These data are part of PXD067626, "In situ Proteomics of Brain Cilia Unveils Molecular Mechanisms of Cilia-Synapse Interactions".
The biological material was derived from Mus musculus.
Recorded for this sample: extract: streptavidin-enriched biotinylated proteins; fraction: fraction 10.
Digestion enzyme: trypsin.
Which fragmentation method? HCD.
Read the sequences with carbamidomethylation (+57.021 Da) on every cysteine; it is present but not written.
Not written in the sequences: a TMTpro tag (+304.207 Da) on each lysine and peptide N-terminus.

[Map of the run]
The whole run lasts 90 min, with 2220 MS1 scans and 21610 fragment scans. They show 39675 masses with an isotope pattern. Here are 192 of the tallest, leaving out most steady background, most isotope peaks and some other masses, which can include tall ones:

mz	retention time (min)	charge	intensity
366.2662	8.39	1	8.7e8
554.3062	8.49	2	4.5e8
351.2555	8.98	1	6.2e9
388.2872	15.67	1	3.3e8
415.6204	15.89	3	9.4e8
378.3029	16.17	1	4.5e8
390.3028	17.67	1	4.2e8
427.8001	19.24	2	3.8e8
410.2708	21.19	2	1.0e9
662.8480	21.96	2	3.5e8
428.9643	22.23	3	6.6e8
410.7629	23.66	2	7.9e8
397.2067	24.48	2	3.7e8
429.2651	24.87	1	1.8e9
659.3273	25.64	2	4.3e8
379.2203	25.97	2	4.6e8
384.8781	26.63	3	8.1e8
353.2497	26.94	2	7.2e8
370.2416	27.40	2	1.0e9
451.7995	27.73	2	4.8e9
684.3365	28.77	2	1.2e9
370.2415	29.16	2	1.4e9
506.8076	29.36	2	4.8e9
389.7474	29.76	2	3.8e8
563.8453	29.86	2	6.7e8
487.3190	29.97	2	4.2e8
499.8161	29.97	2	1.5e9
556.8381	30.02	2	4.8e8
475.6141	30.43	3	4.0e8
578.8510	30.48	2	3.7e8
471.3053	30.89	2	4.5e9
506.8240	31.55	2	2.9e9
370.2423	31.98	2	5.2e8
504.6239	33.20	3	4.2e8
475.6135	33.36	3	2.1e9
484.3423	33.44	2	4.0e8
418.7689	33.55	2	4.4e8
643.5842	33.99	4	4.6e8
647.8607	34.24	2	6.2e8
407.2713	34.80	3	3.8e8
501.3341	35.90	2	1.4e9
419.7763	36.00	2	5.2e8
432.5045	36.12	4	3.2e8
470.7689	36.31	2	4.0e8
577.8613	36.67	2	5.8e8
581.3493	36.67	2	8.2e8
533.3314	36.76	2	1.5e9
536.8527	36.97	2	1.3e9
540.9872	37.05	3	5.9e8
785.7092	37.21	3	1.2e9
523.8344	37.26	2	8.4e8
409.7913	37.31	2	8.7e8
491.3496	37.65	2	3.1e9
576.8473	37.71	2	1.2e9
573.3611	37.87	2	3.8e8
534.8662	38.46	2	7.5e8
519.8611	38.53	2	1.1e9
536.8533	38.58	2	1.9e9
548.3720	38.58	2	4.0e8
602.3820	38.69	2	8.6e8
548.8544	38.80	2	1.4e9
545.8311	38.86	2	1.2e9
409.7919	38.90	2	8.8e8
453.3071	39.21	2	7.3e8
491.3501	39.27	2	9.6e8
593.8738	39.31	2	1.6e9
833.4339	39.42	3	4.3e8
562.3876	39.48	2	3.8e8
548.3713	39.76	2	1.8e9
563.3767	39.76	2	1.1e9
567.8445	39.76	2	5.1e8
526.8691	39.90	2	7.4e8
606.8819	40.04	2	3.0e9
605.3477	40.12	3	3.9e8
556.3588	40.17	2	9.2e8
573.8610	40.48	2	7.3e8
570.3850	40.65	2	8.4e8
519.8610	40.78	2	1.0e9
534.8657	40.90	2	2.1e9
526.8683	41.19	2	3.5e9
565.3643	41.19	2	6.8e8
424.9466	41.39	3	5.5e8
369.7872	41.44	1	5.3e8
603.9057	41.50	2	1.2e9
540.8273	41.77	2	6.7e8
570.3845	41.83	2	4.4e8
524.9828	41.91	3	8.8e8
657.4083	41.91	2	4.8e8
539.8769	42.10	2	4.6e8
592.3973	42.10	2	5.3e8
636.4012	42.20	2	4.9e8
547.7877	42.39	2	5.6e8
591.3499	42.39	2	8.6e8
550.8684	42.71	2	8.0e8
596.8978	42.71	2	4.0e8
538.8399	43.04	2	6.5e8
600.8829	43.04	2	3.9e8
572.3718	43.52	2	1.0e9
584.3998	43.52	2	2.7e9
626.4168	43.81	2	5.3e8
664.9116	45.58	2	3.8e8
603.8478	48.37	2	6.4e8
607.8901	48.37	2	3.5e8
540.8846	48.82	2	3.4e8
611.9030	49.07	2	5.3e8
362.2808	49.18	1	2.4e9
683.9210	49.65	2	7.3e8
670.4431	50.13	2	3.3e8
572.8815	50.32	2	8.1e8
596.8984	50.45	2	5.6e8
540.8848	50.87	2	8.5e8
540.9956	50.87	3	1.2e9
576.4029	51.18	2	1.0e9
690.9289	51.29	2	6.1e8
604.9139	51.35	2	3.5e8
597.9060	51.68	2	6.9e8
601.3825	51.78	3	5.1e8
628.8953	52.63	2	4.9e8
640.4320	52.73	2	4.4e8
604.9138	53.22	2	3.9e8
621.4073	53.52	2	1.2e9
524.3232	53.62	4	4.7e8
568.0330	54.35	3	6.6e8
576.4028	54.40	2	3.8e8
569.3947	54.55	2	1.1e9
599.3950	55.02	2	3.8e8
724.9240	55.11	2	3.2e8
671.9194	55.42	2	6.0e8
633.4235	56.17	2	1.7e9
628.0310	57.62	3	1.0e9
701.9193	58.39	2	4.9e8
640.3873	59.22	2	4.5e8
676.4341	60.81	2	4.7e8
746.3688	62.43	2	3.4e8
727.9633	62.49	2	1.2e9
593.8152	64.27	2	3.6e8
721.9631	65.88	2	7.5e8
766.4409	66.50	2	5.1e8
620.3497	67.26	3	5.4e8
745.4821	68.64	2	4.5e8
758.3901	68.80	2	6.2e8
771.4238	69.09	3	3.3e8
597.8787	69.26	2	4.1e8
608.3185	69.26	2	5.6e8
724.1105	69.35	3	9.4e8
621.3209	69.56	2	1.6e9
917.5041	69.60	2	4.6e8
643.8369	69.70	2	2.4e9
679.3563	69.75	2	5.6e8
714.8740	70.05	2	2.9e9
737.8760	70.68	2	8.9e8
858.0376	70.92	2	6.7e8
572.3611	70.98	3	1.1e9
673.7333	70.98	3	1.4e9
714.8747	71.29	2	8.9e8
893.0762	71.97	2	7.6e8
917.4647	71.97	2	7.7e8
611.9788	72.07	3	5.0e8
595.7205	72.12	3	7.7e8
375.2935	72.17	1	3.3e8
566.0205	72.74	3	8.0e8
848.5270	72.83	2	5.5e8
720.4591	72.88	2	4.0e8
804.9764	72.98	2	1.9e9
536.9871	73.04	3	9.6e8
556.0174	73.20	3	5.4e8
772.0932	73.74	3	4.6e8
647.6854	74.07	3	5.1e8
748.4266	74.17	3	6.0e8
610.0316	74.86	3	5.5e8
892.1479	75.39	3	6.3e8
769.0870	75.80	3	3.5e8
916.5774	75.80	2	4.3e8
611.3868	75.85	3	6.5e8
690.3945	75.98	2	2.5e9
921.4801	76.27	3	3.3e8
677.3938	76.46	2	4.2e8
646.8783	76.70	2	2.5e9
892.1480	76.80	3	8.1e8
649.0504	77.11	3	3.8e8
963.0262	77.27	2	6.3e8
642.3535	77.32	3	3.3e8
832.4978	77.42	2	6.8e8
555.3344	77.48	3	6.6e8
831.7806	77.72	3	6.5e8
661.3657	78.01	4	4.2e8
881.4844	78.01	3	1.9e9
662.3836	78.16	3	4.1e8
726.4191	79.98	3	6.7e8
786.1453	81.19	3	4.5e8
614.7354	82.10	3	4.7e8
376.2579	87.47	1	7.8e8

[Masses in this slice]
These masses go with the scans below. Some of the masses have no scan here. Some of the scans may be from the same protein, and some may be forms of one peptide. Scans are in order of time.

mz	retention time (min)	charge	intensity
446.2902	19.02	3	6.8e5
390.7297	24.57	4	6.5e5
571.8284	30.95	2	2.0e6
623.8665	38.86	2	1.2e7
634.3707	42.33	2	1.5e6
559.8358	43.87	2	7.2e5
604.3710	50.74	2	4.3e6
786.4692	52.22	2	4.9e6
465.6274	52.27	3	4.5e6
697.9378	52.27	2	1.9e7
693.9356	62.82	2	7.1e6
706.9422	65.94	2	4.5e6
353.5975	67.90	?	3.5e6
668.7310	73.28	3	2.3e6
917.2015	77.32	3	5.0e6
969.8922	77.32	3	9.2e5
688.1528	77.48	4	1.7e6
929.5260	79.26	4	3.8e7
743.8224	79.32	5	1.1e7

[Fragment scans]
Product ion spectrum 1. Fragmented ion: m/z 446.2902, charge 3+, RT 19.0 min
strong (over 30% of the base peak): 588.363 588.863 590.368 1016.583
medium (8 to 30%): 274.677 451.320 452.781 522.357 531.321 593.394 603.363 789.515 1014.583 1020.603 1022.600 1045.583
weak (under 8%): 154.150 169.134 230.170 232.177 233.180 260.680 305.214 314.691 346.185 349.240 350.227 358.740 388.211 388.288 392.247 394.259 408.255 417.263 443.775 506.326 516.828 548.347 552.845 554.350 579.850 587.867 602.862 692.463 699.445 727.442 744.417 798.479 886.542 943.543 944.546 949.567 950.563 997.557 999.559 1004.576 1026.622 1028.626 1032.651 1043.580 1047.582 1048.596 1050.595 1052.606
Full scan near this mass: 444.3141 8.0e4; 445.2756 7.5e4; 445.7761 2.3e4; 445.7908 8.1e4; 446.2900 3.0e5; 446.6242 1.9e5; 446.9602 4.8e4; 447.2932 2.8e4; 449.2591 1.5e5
Sequence: SRPVAAK
P(correct): 0.99
From: IQ calmodulin-binding motif-containing protein 1 (Iqcb1, Q8BP00)
Ions assigned:
451.320,y1 +K
522.357,y2 +A
593.394,y3 +A
692.463,y4 +V
789.515,y5 +P
392.247,b1 +S
548.347,b2 +R
274.677,b2++
408.255,b5++ +PVA
886.542,b6 +A
443.775,b6++
531.321,b2-NH3
314.691,b3-NH3++
727.442,b4-NH3
798.479,b5-NH3
305.214,cleaved tag

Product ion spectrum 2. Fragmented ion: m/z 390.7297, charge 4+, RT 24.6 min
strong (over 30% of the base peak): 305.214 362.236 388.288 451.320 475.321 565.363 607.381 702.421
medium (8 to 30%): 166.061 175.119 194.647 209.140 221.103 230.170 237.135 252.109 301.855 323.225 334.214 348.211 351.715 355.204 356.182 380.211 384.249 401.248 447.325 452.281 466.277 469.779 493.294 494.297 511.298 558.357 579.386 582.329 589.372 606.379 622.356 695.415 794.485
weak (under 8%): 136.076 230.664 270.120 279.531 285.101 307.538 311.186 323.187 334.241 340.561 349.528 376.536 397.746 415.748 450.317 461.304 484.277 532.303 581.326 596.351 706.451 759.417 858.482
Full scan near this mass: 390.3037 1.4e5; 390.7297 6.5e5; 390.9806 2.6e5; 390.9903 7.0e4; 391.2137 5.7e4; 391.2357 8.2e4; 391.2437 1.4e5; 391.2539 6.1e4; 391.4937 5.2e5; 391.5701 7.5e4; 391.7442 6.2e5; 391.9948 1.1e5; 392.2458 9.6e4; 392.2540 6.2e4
Sequence: GLM(ox)HVHNK
P(correct): 0.99
From: Glucosamine-6-phosphate deaminase 2 (Gnpda2, Q9CRC9)
Ions assigned:
451.320,y1 +K
565.363,y2 +N
702.421,y3 +H
351.715,y3++
401.248,y4++ +V
469.779,y5++ +H
362.236,b1 +G
475.321,b2 +L
622.356,b3 +M(ox)
759.417,b4 +H
380.211,b4++
858.482,b5 +V
558.357,b3-CH4SO
695.415,b4-CH4SO
794.485,b5-CH4SO
334.241,a1
447.325,a2
305.214,cleaved tag

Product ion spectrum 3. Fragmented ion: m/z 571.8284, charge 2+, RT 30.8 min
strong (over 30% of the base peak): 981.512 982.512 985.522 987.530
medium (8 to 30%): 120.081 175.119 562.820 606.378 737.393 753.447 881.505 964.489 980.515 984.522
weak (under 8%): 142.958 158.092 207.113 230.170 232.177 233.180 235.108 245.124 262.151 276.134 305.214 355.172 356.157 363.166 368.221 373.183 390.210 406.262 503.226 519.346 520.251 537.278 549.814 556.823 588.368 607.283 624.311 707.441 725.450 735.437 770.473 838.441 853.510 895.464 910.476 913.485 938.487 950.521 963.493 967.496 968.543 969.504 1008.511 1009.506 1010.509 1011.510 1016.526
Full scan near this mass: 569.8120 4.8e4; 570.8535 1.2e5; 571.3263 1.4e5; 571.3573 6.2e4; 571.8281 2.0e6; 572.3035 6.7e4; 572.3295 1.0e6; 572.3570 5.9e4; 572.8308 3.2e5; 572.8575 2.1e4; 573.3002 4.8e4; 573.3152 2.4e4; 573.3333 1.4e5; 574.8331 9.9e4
Sequence: TISFQSR
P(correct): 0.99
From: Acyl-coenzyme A thioesterase 9, mitochondrial (Acot9, Q9R0X4) (or a close relative)
Ions assigned:
175.119,y1 +R
262.151,y2 +S
390.210,y3 +Q
537.278,y4 +F
624.311,y5 +S
737.393,y6 +I
406.262,b1 +T
519.346,b2 +I
606.378,b3 +S
753.447,b4 +F
881.505,b5 +Q
968.543,b6 +S
158.092,y1-NH3
245.124,y2-NH3
373.183,y3-NH3
520.251,y4-NH3
607.283,y5-NH3
588.368,b3-H2O
735.437,b4-H2O
950.521,b6-H2O
725.450,a4
853.510,a5
562.820,precursor-H2O++
363.166,internal SFQ
120.081,Imm-F
305.214,cleaved tag

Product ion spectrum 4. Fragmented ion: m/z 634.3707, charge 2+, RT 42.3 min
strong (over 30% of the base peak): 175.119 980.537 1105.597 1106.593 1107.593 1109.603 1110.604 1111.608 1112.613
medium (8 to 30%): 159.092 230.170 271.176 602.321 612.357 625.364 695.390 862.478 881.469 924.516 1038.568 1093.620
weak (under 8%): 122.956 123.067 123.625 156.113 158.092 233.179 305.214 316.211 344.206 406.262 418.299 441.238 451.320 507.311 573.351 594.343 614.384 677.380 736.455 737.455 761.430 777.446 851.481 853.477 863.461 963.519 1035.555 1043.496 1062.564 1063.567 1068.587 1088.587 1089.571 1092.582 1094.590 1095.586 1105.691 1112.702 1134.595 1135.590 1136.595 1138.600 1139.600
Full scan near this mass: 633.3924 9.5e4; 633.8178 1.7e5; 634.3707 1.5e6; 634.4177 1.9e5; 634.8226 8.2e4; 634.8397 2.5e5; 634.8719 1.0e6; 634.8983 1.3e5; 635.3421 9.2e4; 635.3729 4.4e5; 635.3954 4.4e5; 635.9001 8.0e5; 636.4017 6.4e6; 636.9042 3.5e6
Sequence: TTSTWVLR
P(correct): 0.99
From: Fas apoptotic inhibitory molecule 1 (Faim, Q9WUD8)
Ions assigned:
175.119,y1 +R
573.351,y4 +WVL
761.430,y6 +ST
862.478,y7 +T
406.262,b1 +T
507.311,b2 +T
594.343,b3 +S
695.390,b4 +T
881.469,b5 +W
980.537,b6 +V
1093.620,b7 +L
158.092,y1-NH3
271.176,y2-NH3
677.380,b4-H2O
863.461,b5-H2O
853.477,a5
625.364,precursor-H2O++
159.092,Imm-W
305.214,cleaved tag

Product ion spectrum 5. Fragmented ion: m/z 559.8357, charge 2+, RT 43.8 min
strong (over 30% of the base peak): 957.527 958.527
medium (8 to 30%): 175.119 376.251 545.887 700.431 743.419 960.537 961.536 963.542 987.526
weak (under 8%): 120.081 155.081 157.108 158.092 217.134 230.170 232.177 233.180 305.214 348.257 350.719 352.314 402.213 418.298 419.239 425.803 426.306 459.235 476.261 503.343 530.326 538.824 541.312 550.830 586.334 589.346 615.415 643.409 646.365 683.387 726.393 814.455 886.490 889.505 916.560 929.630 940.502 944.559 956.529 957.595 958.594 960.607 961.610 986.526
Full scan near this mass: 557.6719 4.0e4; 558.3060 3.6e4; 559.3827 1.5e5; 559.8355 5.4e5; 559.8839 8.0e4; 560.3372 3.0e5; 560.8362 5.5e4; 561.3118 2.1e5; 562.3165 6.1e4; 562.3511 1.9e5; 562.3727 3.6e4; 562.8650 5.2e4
Sequence: APGLGPFR
P(correct): 0.95
From: DNA-dependent protein kinase catalytic subunit (Prkdc, P97313)
Ions assigned:
175.119,y1 +R
419.239,y3 +PF
476.261,y4 +G
589.346,y5 +L
646.365,y6 +G
743.419,y7 +P
376.251,b1 +A
530.326,b3 +PG
643.409,b4 +L
700.431,b5 +G
944.559,b7 +PF
157.108,y1-H2O
158.092,y1-NH3
402.213,y3-NH3
459.235,y4-NH3
726.393,y7-NH3
348.257,a1
615.415,a4
916.560,a7
550.830,precursor-H2O++
120.081,Imm-F
305.214,cleaved tag

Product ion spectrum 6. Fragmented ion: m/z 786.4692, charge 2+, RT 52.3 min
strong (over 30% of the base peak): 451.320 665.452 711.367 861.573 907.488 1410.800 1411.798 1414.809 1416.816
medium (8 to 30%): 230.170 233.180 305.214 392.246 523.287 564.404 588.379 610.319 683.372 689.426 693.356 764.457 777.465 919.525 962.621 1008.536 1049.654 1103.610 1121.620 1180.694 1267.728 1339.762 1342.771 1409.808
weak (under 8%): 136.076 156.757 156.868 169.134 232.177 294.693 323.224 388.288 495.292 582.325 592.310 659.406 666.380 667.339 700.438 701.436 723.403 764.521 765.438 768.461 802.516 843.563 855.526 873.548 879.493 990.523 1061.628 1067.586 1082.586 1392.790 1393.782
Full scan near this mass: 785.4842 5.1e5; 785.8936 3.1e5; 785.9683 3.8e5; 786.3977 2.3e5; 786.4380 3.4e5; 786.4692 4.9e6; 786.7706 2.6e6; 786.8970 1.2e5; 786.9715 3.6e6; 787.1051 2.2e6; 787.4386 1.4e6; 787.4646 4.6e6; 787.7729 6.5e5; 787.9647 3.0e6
Sequence: SMSTPVTLK
P(correct): 0.99
From: Acyl-coenzyme A thioesterase 9, mitochondrial (Acot9, Q9R0X4) (or a close relative)
Ions assigned:
451.320,y1 +K
564.404,y2 +L
665.452,y3 +T
764.521,y4 +V
861.573,y5 +P
962.621,y6 +T
1049.654,y7 +S
1180.694,y8 +M
392.246,b1 +S
523.287,b2 +M
610.319,b3 +S
711.367,b4 +T
907.488,b6 +PV
1008.536,b7 +T
1121.620,b8 +L
843.563,y5-H2O
592.310,b3-H2O
693.356,b4-H2O
990.523,b7-H2O
1103.610,b8-H2O
495.292,a2
582.325,a3
683.372,a4
879.493,a6
777.465,precursor-H2O++
305.214,cleaved tag

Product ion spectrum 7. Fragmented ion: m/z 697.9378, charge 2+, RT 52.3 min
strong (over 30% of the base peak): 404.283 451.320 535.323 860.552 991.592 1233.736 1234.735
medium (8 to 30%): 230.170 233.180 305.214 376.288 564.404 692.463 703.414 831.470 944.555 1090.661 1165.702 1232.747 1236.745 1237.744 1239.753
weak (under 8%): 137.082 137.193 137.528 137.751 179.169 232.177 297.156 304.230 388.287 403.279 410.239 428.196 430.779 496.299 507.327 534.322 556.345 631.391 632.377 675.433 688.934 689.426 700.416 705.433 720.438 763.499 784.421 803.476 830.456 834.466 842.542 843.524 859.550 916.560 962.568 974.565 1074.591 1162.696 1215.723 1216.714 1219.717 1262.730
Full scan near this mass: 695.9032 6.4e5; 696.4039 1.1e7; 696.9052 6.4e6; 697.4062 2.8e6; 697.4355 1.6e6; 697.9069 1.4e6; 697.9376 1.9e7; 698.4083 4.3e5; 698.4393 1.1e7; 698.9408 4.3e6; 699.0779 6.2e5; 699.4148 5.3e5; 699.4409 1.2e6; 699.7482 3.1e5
Sequence: VMPAQLK
P(correct): 0.99
From: 26S proteasome non-ATPase regulatory subunit 1 (Psmd1, Q3TXS7)
Ions assigned:
451.320,y1 +K
564.404,y2 +L
692.463,y3 +Q
763.499,y4 +A
860.552,y5 +P
430.779,y5++
991.592,y6 +M
496.299,y6++
404.283,b1 +V
535.323,b2 +M
632.377,b3 +P
703.414,b4 +A
831.470,b5 +Q
944.555,b6 +L
675.433,y3-NH3
843.524,y5-NH3
974.565,y6-NH3
376.288,a1
507.327,a2
803.476,a5
916.560,a6
688.934,precursor-H2O++
689.426,precursor-NH3++
297.156,internal PAQ
410.239,internal PAQL
428.196,internal MPAQ
305.214,cleaved tag

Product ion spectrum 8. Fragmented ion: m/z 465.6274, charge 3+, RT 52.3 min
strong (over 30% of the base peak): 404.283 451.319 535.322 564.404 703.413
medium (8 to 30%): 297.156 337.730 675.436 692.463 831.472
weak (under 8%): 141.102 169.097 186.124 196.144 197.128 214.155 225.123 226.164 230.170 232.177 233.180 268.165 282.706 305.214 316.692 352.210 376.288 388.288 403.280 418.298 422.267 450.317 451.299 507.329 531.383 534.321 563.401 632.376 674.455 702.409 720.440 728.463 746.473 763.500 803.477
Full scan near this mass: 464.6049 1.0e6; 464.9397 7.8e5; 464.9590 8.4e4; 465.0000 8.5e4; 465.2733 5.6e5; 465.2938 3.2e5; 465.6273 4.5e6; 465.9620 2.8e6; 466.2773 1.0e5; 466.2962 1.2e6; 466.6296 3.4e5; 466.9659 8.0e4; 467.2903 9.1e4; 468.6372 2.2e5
The same neutral mass as scan 7, at another charge and at about the same time. Recurring here: that scan's b2, b3, b4, b5, y1, y2, y3 and y4.
Sequence: VMPAQLK
P(correct): 0.99
From: 26S proteasome non-ATPase regulatory subunit 1 (Psmd1, Q3TXS7)
Ions assigned:
451.319,y1 +K
226.164,y1++
564.404,y2 +L
282.706,y2++
692.463,y3 +Q
763.500,y4 +A
404.283,b1 +V
535.322,b2 +M
632.376,b3 +P
703.413,b4 +A
831.472,b5 +Q
674.455,y3-H2O
675.436,y3-NH3
746.473,y4-NH3
422.267,y5-NH3++
376.288,a1
507.329,a2
803.477,a5
141.102,internal PA-CO
169.097,internal PA
297.156,internal PAQ
305.214,cleaved tag

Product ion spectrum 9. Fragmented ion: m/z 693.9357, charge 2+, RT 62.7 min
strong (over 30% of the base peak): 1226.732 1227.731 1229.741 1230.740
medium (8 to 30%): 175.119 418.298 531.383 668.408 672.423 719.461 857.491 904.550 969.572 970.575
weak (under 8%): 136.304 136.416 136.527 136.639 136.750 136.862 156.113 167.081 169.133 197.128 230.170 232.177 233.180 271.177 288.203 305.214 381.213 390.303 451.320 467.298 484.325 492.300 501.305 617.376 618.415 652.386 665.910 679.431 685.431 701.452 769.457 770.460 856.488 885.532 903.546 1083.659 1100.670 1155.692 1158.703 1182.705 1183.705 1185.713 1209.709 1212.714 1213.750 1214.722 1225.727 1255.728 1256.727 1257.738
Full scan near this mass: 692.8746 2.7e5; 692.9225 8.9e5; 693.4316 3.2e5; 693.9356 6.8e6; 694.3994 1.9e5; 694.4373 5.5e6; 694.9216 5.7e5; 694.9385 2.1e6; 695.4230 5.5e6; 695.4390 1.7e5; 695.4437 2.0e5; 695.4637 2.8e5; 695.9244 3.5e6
Sequence: LLSTPSPVIR
P(correct): 0.99
From: IQ calmodulin-binding motif-containing protein 1 (Iqcb1, Q8BP00)
Ions assigned:
175.119,y1 +R
288.203,y2 +I
484.325,y4 +PV
668.408,y6 +PS
769.457,y7 +T
856.488,y8 +S
969.572,y9 +L
418.298,b1 +L
531.383,b2 +L
618.415,b3 +S
719.461,b4 +T
903.546,b6 +PS
271.177,y2-NH3
467.298,y4-NH3
701.452,b4-H2O
885.532,b6-H2O
390.303,a1
381.213,internal PSPV
305.214,cleaved tag

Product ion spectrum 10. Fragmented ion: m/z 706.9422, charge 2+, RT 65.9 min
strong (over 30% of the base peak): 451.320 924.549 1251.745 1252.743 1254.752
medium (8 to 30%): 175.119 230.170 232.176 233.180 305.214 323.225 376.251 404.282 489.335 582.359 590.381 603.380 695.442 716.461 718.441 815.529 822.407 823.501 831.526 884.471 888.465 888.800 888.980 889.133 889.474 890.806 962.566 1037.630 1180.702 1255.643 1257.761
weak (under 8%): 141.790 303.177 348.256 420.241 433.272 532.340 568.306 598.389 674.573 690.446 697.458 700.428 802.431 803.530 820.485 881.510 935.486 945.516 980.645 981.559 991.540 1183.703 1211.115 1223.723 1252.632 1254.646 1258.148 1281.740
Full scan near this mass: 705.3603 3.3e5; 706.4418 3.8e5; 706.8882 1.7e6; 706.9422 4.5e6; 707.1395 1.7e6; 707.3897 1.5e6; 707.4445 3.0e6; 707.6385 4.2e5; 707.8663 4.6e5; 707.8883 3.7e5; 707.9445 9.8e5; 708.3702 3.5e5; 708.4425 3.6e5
Sequence: ALTQLMK
P(correct): 0.99
From: Syntaxin-binding protein 3 (Stxbp3, Q60770)
Ions assigned:
451.320,y1 +K
582.359,y2 +M
695.442,y3 +L
823.501,y4 +Q
924.549,y5 +T
1037.630,y6 +L
376.251,b1 +A
489.335,b2 +L
590.381,b3 +T
718.441,b4 +Q
831.526,b5 +L
962.566,b6 +M
700.428,b4-H2O
348.256,a1
690.446,a4
803.530,a5
305.214,cleaved tag

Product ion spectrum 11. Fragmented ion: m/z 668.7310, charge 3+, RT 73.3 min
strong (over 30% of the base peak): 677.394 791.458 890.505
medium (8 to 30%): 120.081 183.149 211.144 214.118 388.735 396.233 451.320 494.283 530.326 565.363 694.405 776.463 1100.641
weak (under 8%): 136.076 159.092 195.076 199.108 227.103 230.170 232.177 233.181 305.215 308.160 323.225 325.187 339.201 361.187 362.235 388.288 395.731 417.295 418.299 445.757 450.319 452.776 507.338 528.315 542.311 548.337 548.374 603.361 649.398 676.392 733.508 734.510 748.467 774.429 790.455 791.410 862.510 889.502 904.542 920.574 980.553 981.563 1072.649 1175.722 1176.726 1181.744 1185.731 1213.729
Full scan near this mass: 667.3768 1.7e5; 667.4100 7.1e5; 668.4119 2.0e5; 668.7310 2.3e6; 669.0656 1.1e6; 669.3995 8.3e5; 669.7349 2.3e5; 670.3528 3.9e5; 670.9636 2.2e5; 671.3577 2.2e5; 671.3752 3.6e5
Sequence: GPAFVNPLIPENK
P(correct): 0.99
From: Acyl-coenzyme A thioesterase 9, mitochondrial (Acot9, Q9R0X4)
Ions assigned:
451.320,y1 +K
565.363,y2 +N
694.405,y3 +E
791.458,y4 +P
396.233,y4++
904.542,y5 +I
452.776,y5++
362.235,b1 +G
530.326,b3 +PA
677.394,b4 +F
776.463,b5 +V
890.505,b6 +N
1100.641,b8 +PL
1213.729,b9 +I
548.337,y2-NH3
676.392,y3-H2O
774.429,y4-NH3
649.398,a4
748.467,a5
862.510,a6
1072.649,a8
1185.731,a9
183.149,internal PL-CO
199.108,internal PE-CO
211.144,internal PL
214.118,internal VN
227.103,internal PE
325.187,internal NPL
361.187,internal FVN
120.081,Imm-F
305.215,cleaved tag

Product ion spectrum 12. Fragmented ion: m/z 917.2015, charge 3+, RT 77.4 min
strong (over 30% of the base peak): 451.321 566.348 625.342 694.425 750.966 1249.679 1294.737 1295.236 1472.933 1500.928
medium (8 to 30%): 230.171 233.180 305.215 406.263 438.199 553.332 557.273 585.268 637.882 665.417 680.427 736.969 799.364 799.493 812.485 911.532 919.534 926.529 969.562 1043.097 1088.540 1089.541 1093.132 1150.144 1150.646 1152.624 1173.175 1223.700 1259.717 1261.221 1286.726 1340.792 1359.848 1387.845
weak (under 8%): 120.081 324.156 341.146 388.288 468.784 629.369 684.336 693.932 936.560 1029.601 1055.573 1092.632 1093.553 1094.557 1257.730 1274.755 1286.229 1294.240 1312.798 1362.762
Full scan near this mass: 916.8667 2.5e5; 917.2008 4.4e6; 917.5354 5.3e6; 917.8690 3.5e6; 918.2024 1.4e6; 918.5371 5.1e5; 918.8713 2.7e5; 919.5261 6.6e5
Sequence: TFINRPALGILPPENFVDK
P(correct): 0.99
From: 4-aminobutyrate aminotransferase, mitochondrial (Abat, P61922)
Ions assigned:
451.321,y1 +K
566.348,y2 +D
665.417,y3 +V
812.485,y4 +F
926.529,y5 +N
1055.573,y6 +E
1152.624,y7 +P
1249.679,y8 +P
625.342,y8++
1362.762,y9 +L
406.263,b1 +T
553.332,b2 +F
936.560,b5 +INR
468.784,b5++
1274.755,b9
637.882,b9++
1387.845,b10 +I
694.425,b10++
1500.928,b11 +L
750.966,b11++
799.493,b12++ +P
969.562,b15++ +PEN
1043.097,b16++ +F
1092.632,b17++ +V
1150.144,b18++ +D
919.534,b5-NH3
1257.730,b9-NH3
629.369,b9-NH3++
1359.848,a10
1472.933,a11
911.532,precursor-NH3+++
324.156,internal PPE
341.146,internal PEN
438.199,internal PPEN
585.268,internal PPENF
684.336,internal PPENFV
120.081,Imm-F
305.215,cleaved tag
1093.132,b17++ M+1
1150.646,b18++ M+1

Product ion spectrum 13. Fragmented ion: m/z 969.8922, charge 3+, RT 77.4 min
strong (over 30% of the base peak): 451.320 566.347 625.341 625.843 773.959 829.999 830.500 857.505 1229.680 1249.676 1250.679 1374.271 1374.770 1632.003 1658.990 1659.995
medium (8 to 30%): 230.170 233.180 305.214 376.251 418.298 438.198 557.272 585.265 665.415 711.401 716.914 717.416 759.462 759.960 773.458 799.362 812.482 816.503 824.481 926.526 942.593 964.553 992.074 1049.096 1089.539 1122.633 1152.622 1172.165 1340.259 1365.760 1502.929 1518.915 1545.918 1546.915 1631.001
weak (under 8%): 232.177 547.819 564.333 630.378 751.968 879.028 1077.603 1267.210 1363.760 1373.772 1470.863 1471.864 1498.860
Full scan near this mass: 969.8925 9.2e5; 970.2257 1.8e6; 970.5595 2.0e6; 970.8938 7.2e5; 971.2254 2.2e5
Relative to scan 12, the neutral mass is about 158.07 Da heavier. The two peak together, so the shorter may have broken off the longer in the ion source. Shared peaks include that scan's y1, y2, y3, y4, y5, y7, y8 and y8++. Moved by the same mass, divided by the ion's charge: that scan's b1 to 564.333 (b3 here), b2 to 711.401 (b4 here), b5++ to 547.819 (b7++ here), b9++ to 716.914 (b11++ here), b10 to 1545.918 (b12 here).
Sequence: ASTFINRPALGILPPENFVDK
P(correct): 0.99
From: 4-aminobutyrate aminotransferase, mitochondrial (Abat, P61922)
Ions assigned:
451.320,y1 +K
566.347,y2 +D
665.415,y3 +V
812.482,y4 +F
926.526,y5 +N
1152.622,y7 +PE
1249.676,y8 +P
625.341,y8++
376.251,b1 +A
564.333,b3 +ST
711.401,b4 +F
824.481,b5 +I
547.819,b7++ +NR
716.914,b11++
1545.918,b12 +I
773.458,b12++
1658.990,b13 +L
829.999,b13++
1077.603,b7-NH3
1631.001,a13
438.198,internal PPEN
585.265,internal PPENF
305.214,cleaved tag
625.843,y8++ M+1
717.416,b11++ M+1
773.959,b12++ M+1
1250.679,y8 M+1
1546.915,b12 M+1
1632.003,a13 M+1

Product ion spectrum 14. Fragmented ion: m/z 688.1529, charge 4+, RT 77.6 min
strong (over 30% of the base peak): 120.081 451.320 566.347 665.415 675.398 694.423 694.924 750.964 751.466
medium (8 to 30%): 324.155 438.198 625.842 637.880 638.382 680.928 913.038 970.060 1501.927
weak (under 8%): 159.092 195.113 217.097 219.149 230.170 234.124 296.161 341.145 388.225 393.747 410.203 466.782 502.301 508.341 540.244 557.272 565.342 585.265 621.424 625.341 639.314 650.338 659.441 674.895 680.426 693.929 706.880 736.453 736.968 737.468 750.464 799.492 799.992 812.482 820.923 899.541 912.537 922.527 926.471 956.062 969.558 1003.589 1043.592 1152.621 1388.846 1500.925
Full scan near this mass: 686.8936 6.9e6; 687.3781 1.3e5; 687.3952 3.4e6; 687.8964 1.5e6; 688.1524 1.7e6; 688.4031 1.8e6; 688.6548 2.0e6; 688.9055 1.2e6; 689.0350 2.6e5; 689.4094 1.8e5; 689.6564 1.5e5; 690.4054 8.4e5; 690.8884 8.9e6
The same neutral mass as scan 12, at another charge and at about the same time. The peaks in common include that scan's b12++, b15++, y1, y2, y3, y4, y7 and y8++.
Sequence: TFINRPALGILPPENFVDK
P(correct): 0.99
From: 4-aminobutyrate aminotransferase, mitochondrial (Abat, P61922)
Ions assigned:
451.320,y1 +K
566.347,y2 +D
665.415,y3 +V
812.482,y4 +F
1152.621,y7 +PEN
625.341,y8++ +P
637.880,b9++
694.423,b10++ +I
1500.925,b11 +L
750.964,b11++
799.492,b12++ +P
912.537,b14++ +PE
969.558,b15++ +N
195.113,internal PP
324.155,internal PPE
341.145,internal PEN
438.198,internal PPEN
585.265,internal PPENF
120.081,Imm-F
694.924,b10++ M+1
751.466,b11++ M+1
799.992,b12++ M+1
1501.927,b11 M+1

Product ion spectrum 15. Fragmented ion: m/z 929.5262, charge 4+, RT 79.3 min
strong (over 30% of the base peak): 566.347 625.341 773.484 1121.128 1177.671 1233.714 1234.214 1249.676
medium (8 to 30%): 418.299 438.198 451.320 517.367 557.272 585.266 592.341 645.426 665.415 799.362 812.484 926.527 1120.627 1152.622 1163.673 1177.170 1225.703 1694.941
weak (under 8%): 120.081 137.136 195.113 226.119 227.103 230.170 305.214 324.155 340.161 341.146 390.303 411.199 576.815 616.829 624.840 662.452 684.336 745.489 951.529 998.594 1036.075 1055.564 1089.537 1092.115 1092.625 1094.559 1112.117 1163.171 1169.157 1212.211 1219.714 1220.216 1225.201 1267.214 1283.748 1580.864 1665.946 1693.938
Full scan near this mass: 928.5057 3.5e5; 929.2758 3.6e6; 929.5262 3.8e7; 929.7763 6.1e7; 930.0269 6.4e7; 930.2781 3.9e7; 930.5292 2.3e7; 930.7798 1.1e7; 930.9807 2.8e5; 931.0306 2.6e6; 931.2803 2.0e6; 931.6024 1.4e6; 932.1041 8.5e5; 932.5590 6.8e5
Relative to scan 13, this peptide measures about 807.42 Da heavier. Recurring here: scan 13's y1, y2, y3, y4, y5, y7, y8 and y8++. Moved by the same mass, divided by the ion's charge: that scan's b7++ to 951.529 (b14++ here), b11++ to 1120.627 (b18++ here), b12++ to 1177.170 (b19++ here), b13++ to 1233.714 (b20++ here).
Sequence: LVQQPQNASTFINRPALGILPPENFVDK
P(correct): 0.99
From: 4-aminobutyrate aminotransferase, mitochondrial (Abat, P61922)
Ions assigned:
451.320,y1 +K
566.347,y2 +D
665.415,y3 +V
812.484,y4 +F
926.527,y5 +N
1055.564,y6 +E
1152.622,y7 +P
576.815,y7++
1249.676,y8 +P
625.341,y8++
418.299,b1 +L
517.367,b2 +V
645.426,b3 +Q
773.484,b4 +Q
998.594,b6 +PQ
951.529,b14++
1092.115,b17++ +PAL
1120.627,b18++ +G
1177.170,b19++ +I
1233.714,b20++ +L
616.829,y8-NH3++
1163.673,y18-H2O++
1112.117,b18-NH3++
1225.201,b20-NH3++
390.303,a1
745.489,a4
195.113,internal PP
226.119,internal QP
227.103,internal PE
324.155,internal PPE
340.161,internal PQN
341.146,internal PEN
411.199,internal PQNA
438.198,internal PPEN
585.266,internal PPENF
684.336,internal PPENFV
120.081,Imm-F
305.214,cleaved tag
1092.625,b17++ M+1
1121.128,b18++ M+1
1177.671,b19++ M+1
1225.703,b20-NH3++ M+1
1234.214,b20++ M+1

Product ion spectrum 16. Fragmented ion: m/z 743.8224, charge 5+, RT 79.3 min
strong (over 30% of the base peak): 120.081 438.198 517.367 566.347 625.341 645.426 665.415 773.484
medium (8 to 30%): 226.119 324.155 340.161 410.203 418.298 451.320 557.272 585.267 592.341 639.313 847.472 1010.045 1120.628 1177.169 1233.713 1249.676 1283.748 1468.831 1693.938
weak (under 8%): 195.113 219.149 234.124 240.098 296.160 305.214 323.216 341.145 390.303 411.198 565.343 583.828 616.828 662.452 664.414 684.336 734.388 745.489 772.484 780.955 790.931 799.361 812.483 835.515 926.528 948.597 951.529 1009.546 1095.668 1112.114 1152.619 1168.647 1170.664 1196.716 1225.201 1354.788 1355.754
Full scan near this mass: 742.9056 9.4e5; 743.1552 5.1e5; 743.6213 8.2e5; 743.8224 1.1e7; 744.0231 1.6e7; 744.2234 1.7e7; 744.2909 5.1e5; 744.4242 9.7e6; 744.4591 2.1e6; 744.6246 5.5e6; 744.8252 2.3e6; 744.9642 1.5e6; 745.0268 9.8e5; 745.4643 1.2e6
Same neutral mass as scan 15, at another charge and at about the same time. Recurring here: scan 15's y1, y2, y3, y4, y5, y7, y8 and y8++.
Sequence: LVQQPQNASTFINRPALGILPPENFVDK
P(correct): 0.99
From: 4-aminobutyrate aminotransferase, mitochondrial (Abat, P61922)
Ions assigned:
451.320,y1 +K
566.347,y2 +D
665.415,y3 +V
812.483,y4 +F
926.528,y5 +N
1152.619,y7 +PE
1249.676,y8 +P
625.341,y8++
418.298,b1 +L
517.367,b2 +V
645.426,b3 +Q
773.484,b4 +Q
951.529,b14++
1120.628,b18++
1177.169,b19++ +I
1233.713,b20++ +L
616.828,y8-NH3++
1112.114,b18-NH3++
1168.647,b19-NH3++
1225.201,b20-NH3++
390.303,a1
745.489,a4
195.113,internal PP
226.119,internal QP
324.155,internal PPE
340.161,internal PQN
341.145,internal PEN
411.198,internal PQNA
438.198,internal PPEN
585.267,internal PPENF
684.336,internal PPENFV
120.081,Imm-F
305.214,cleaved tag

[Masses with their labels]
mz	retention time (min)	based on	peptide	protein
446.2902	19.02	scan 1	SRPVAAK	Iqcb1
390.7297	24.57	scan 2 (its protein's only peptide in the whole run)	GLM(ox)HVHNK	Gnpda2 (rests on one peptide)
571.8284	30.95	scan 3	TISFQSR	Acot9 (or a close relative)
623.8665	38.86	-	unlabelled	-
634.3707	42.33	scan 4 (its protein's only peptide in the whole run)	TTSTWVLR	Faim (rests on one peptide)
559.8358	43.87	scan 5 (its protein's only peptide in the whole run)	APGLGPFR	Prkdc (rests on one peptide)
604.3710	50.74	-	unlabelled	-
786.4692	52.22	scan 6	SMSTPVTLK	Acot9 (or a close relative)
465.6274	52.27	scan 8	VMPAQLK	Psmd1
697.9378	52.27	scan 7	VMPAQLK	Psmd1
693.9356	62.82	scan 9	LLSTPSPVIR	Iqcb1
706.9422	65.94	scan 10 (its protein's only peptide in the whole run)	ALTQLMK	Stxbp3 (rests on one peptide)
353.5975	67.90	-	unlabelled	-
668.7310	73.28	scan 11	GPAFVNPLIPENK	Acot9
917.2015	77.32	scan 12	TFINRPALGILPPENFVDK	Abat
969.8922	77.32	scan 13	ASTFINRPALGILPPENFVDK	Abat
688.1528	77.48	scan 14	TFINRPALGILPPENFVDK	Abat
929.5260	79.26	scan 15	LVQQPQNASTFINRPALGILPPENFVDK	Abat
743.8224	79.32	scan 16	LVQQPQNASTFINRPALGILPPENFVDK	Abat

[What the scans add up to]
- Scans 1 and 9: 2 peptides of IQ calmodulin-binding motif-containing protein 1 (Iqcb1, Q8BP00). These scans cover residues 218-227 and 542-548 of its 598 residues.
- Scans 3, 6 and 11: 3 peptides of Acyl-coenzyme A thioesterase 9, mitochondrial (Acot9, Q9R0X4). These scans cover residues 212-224, 273-279 and 424-432 of its 439 residues. 2 of the peptides could also come from a close relative.
- Scans 12, 13, 14, 15 and 16: 3 peptides of 4-aminobutyrate aminotransferase, mitochondrial (Abat, P61922). These scans cover residues 115-142 of its 500 residues.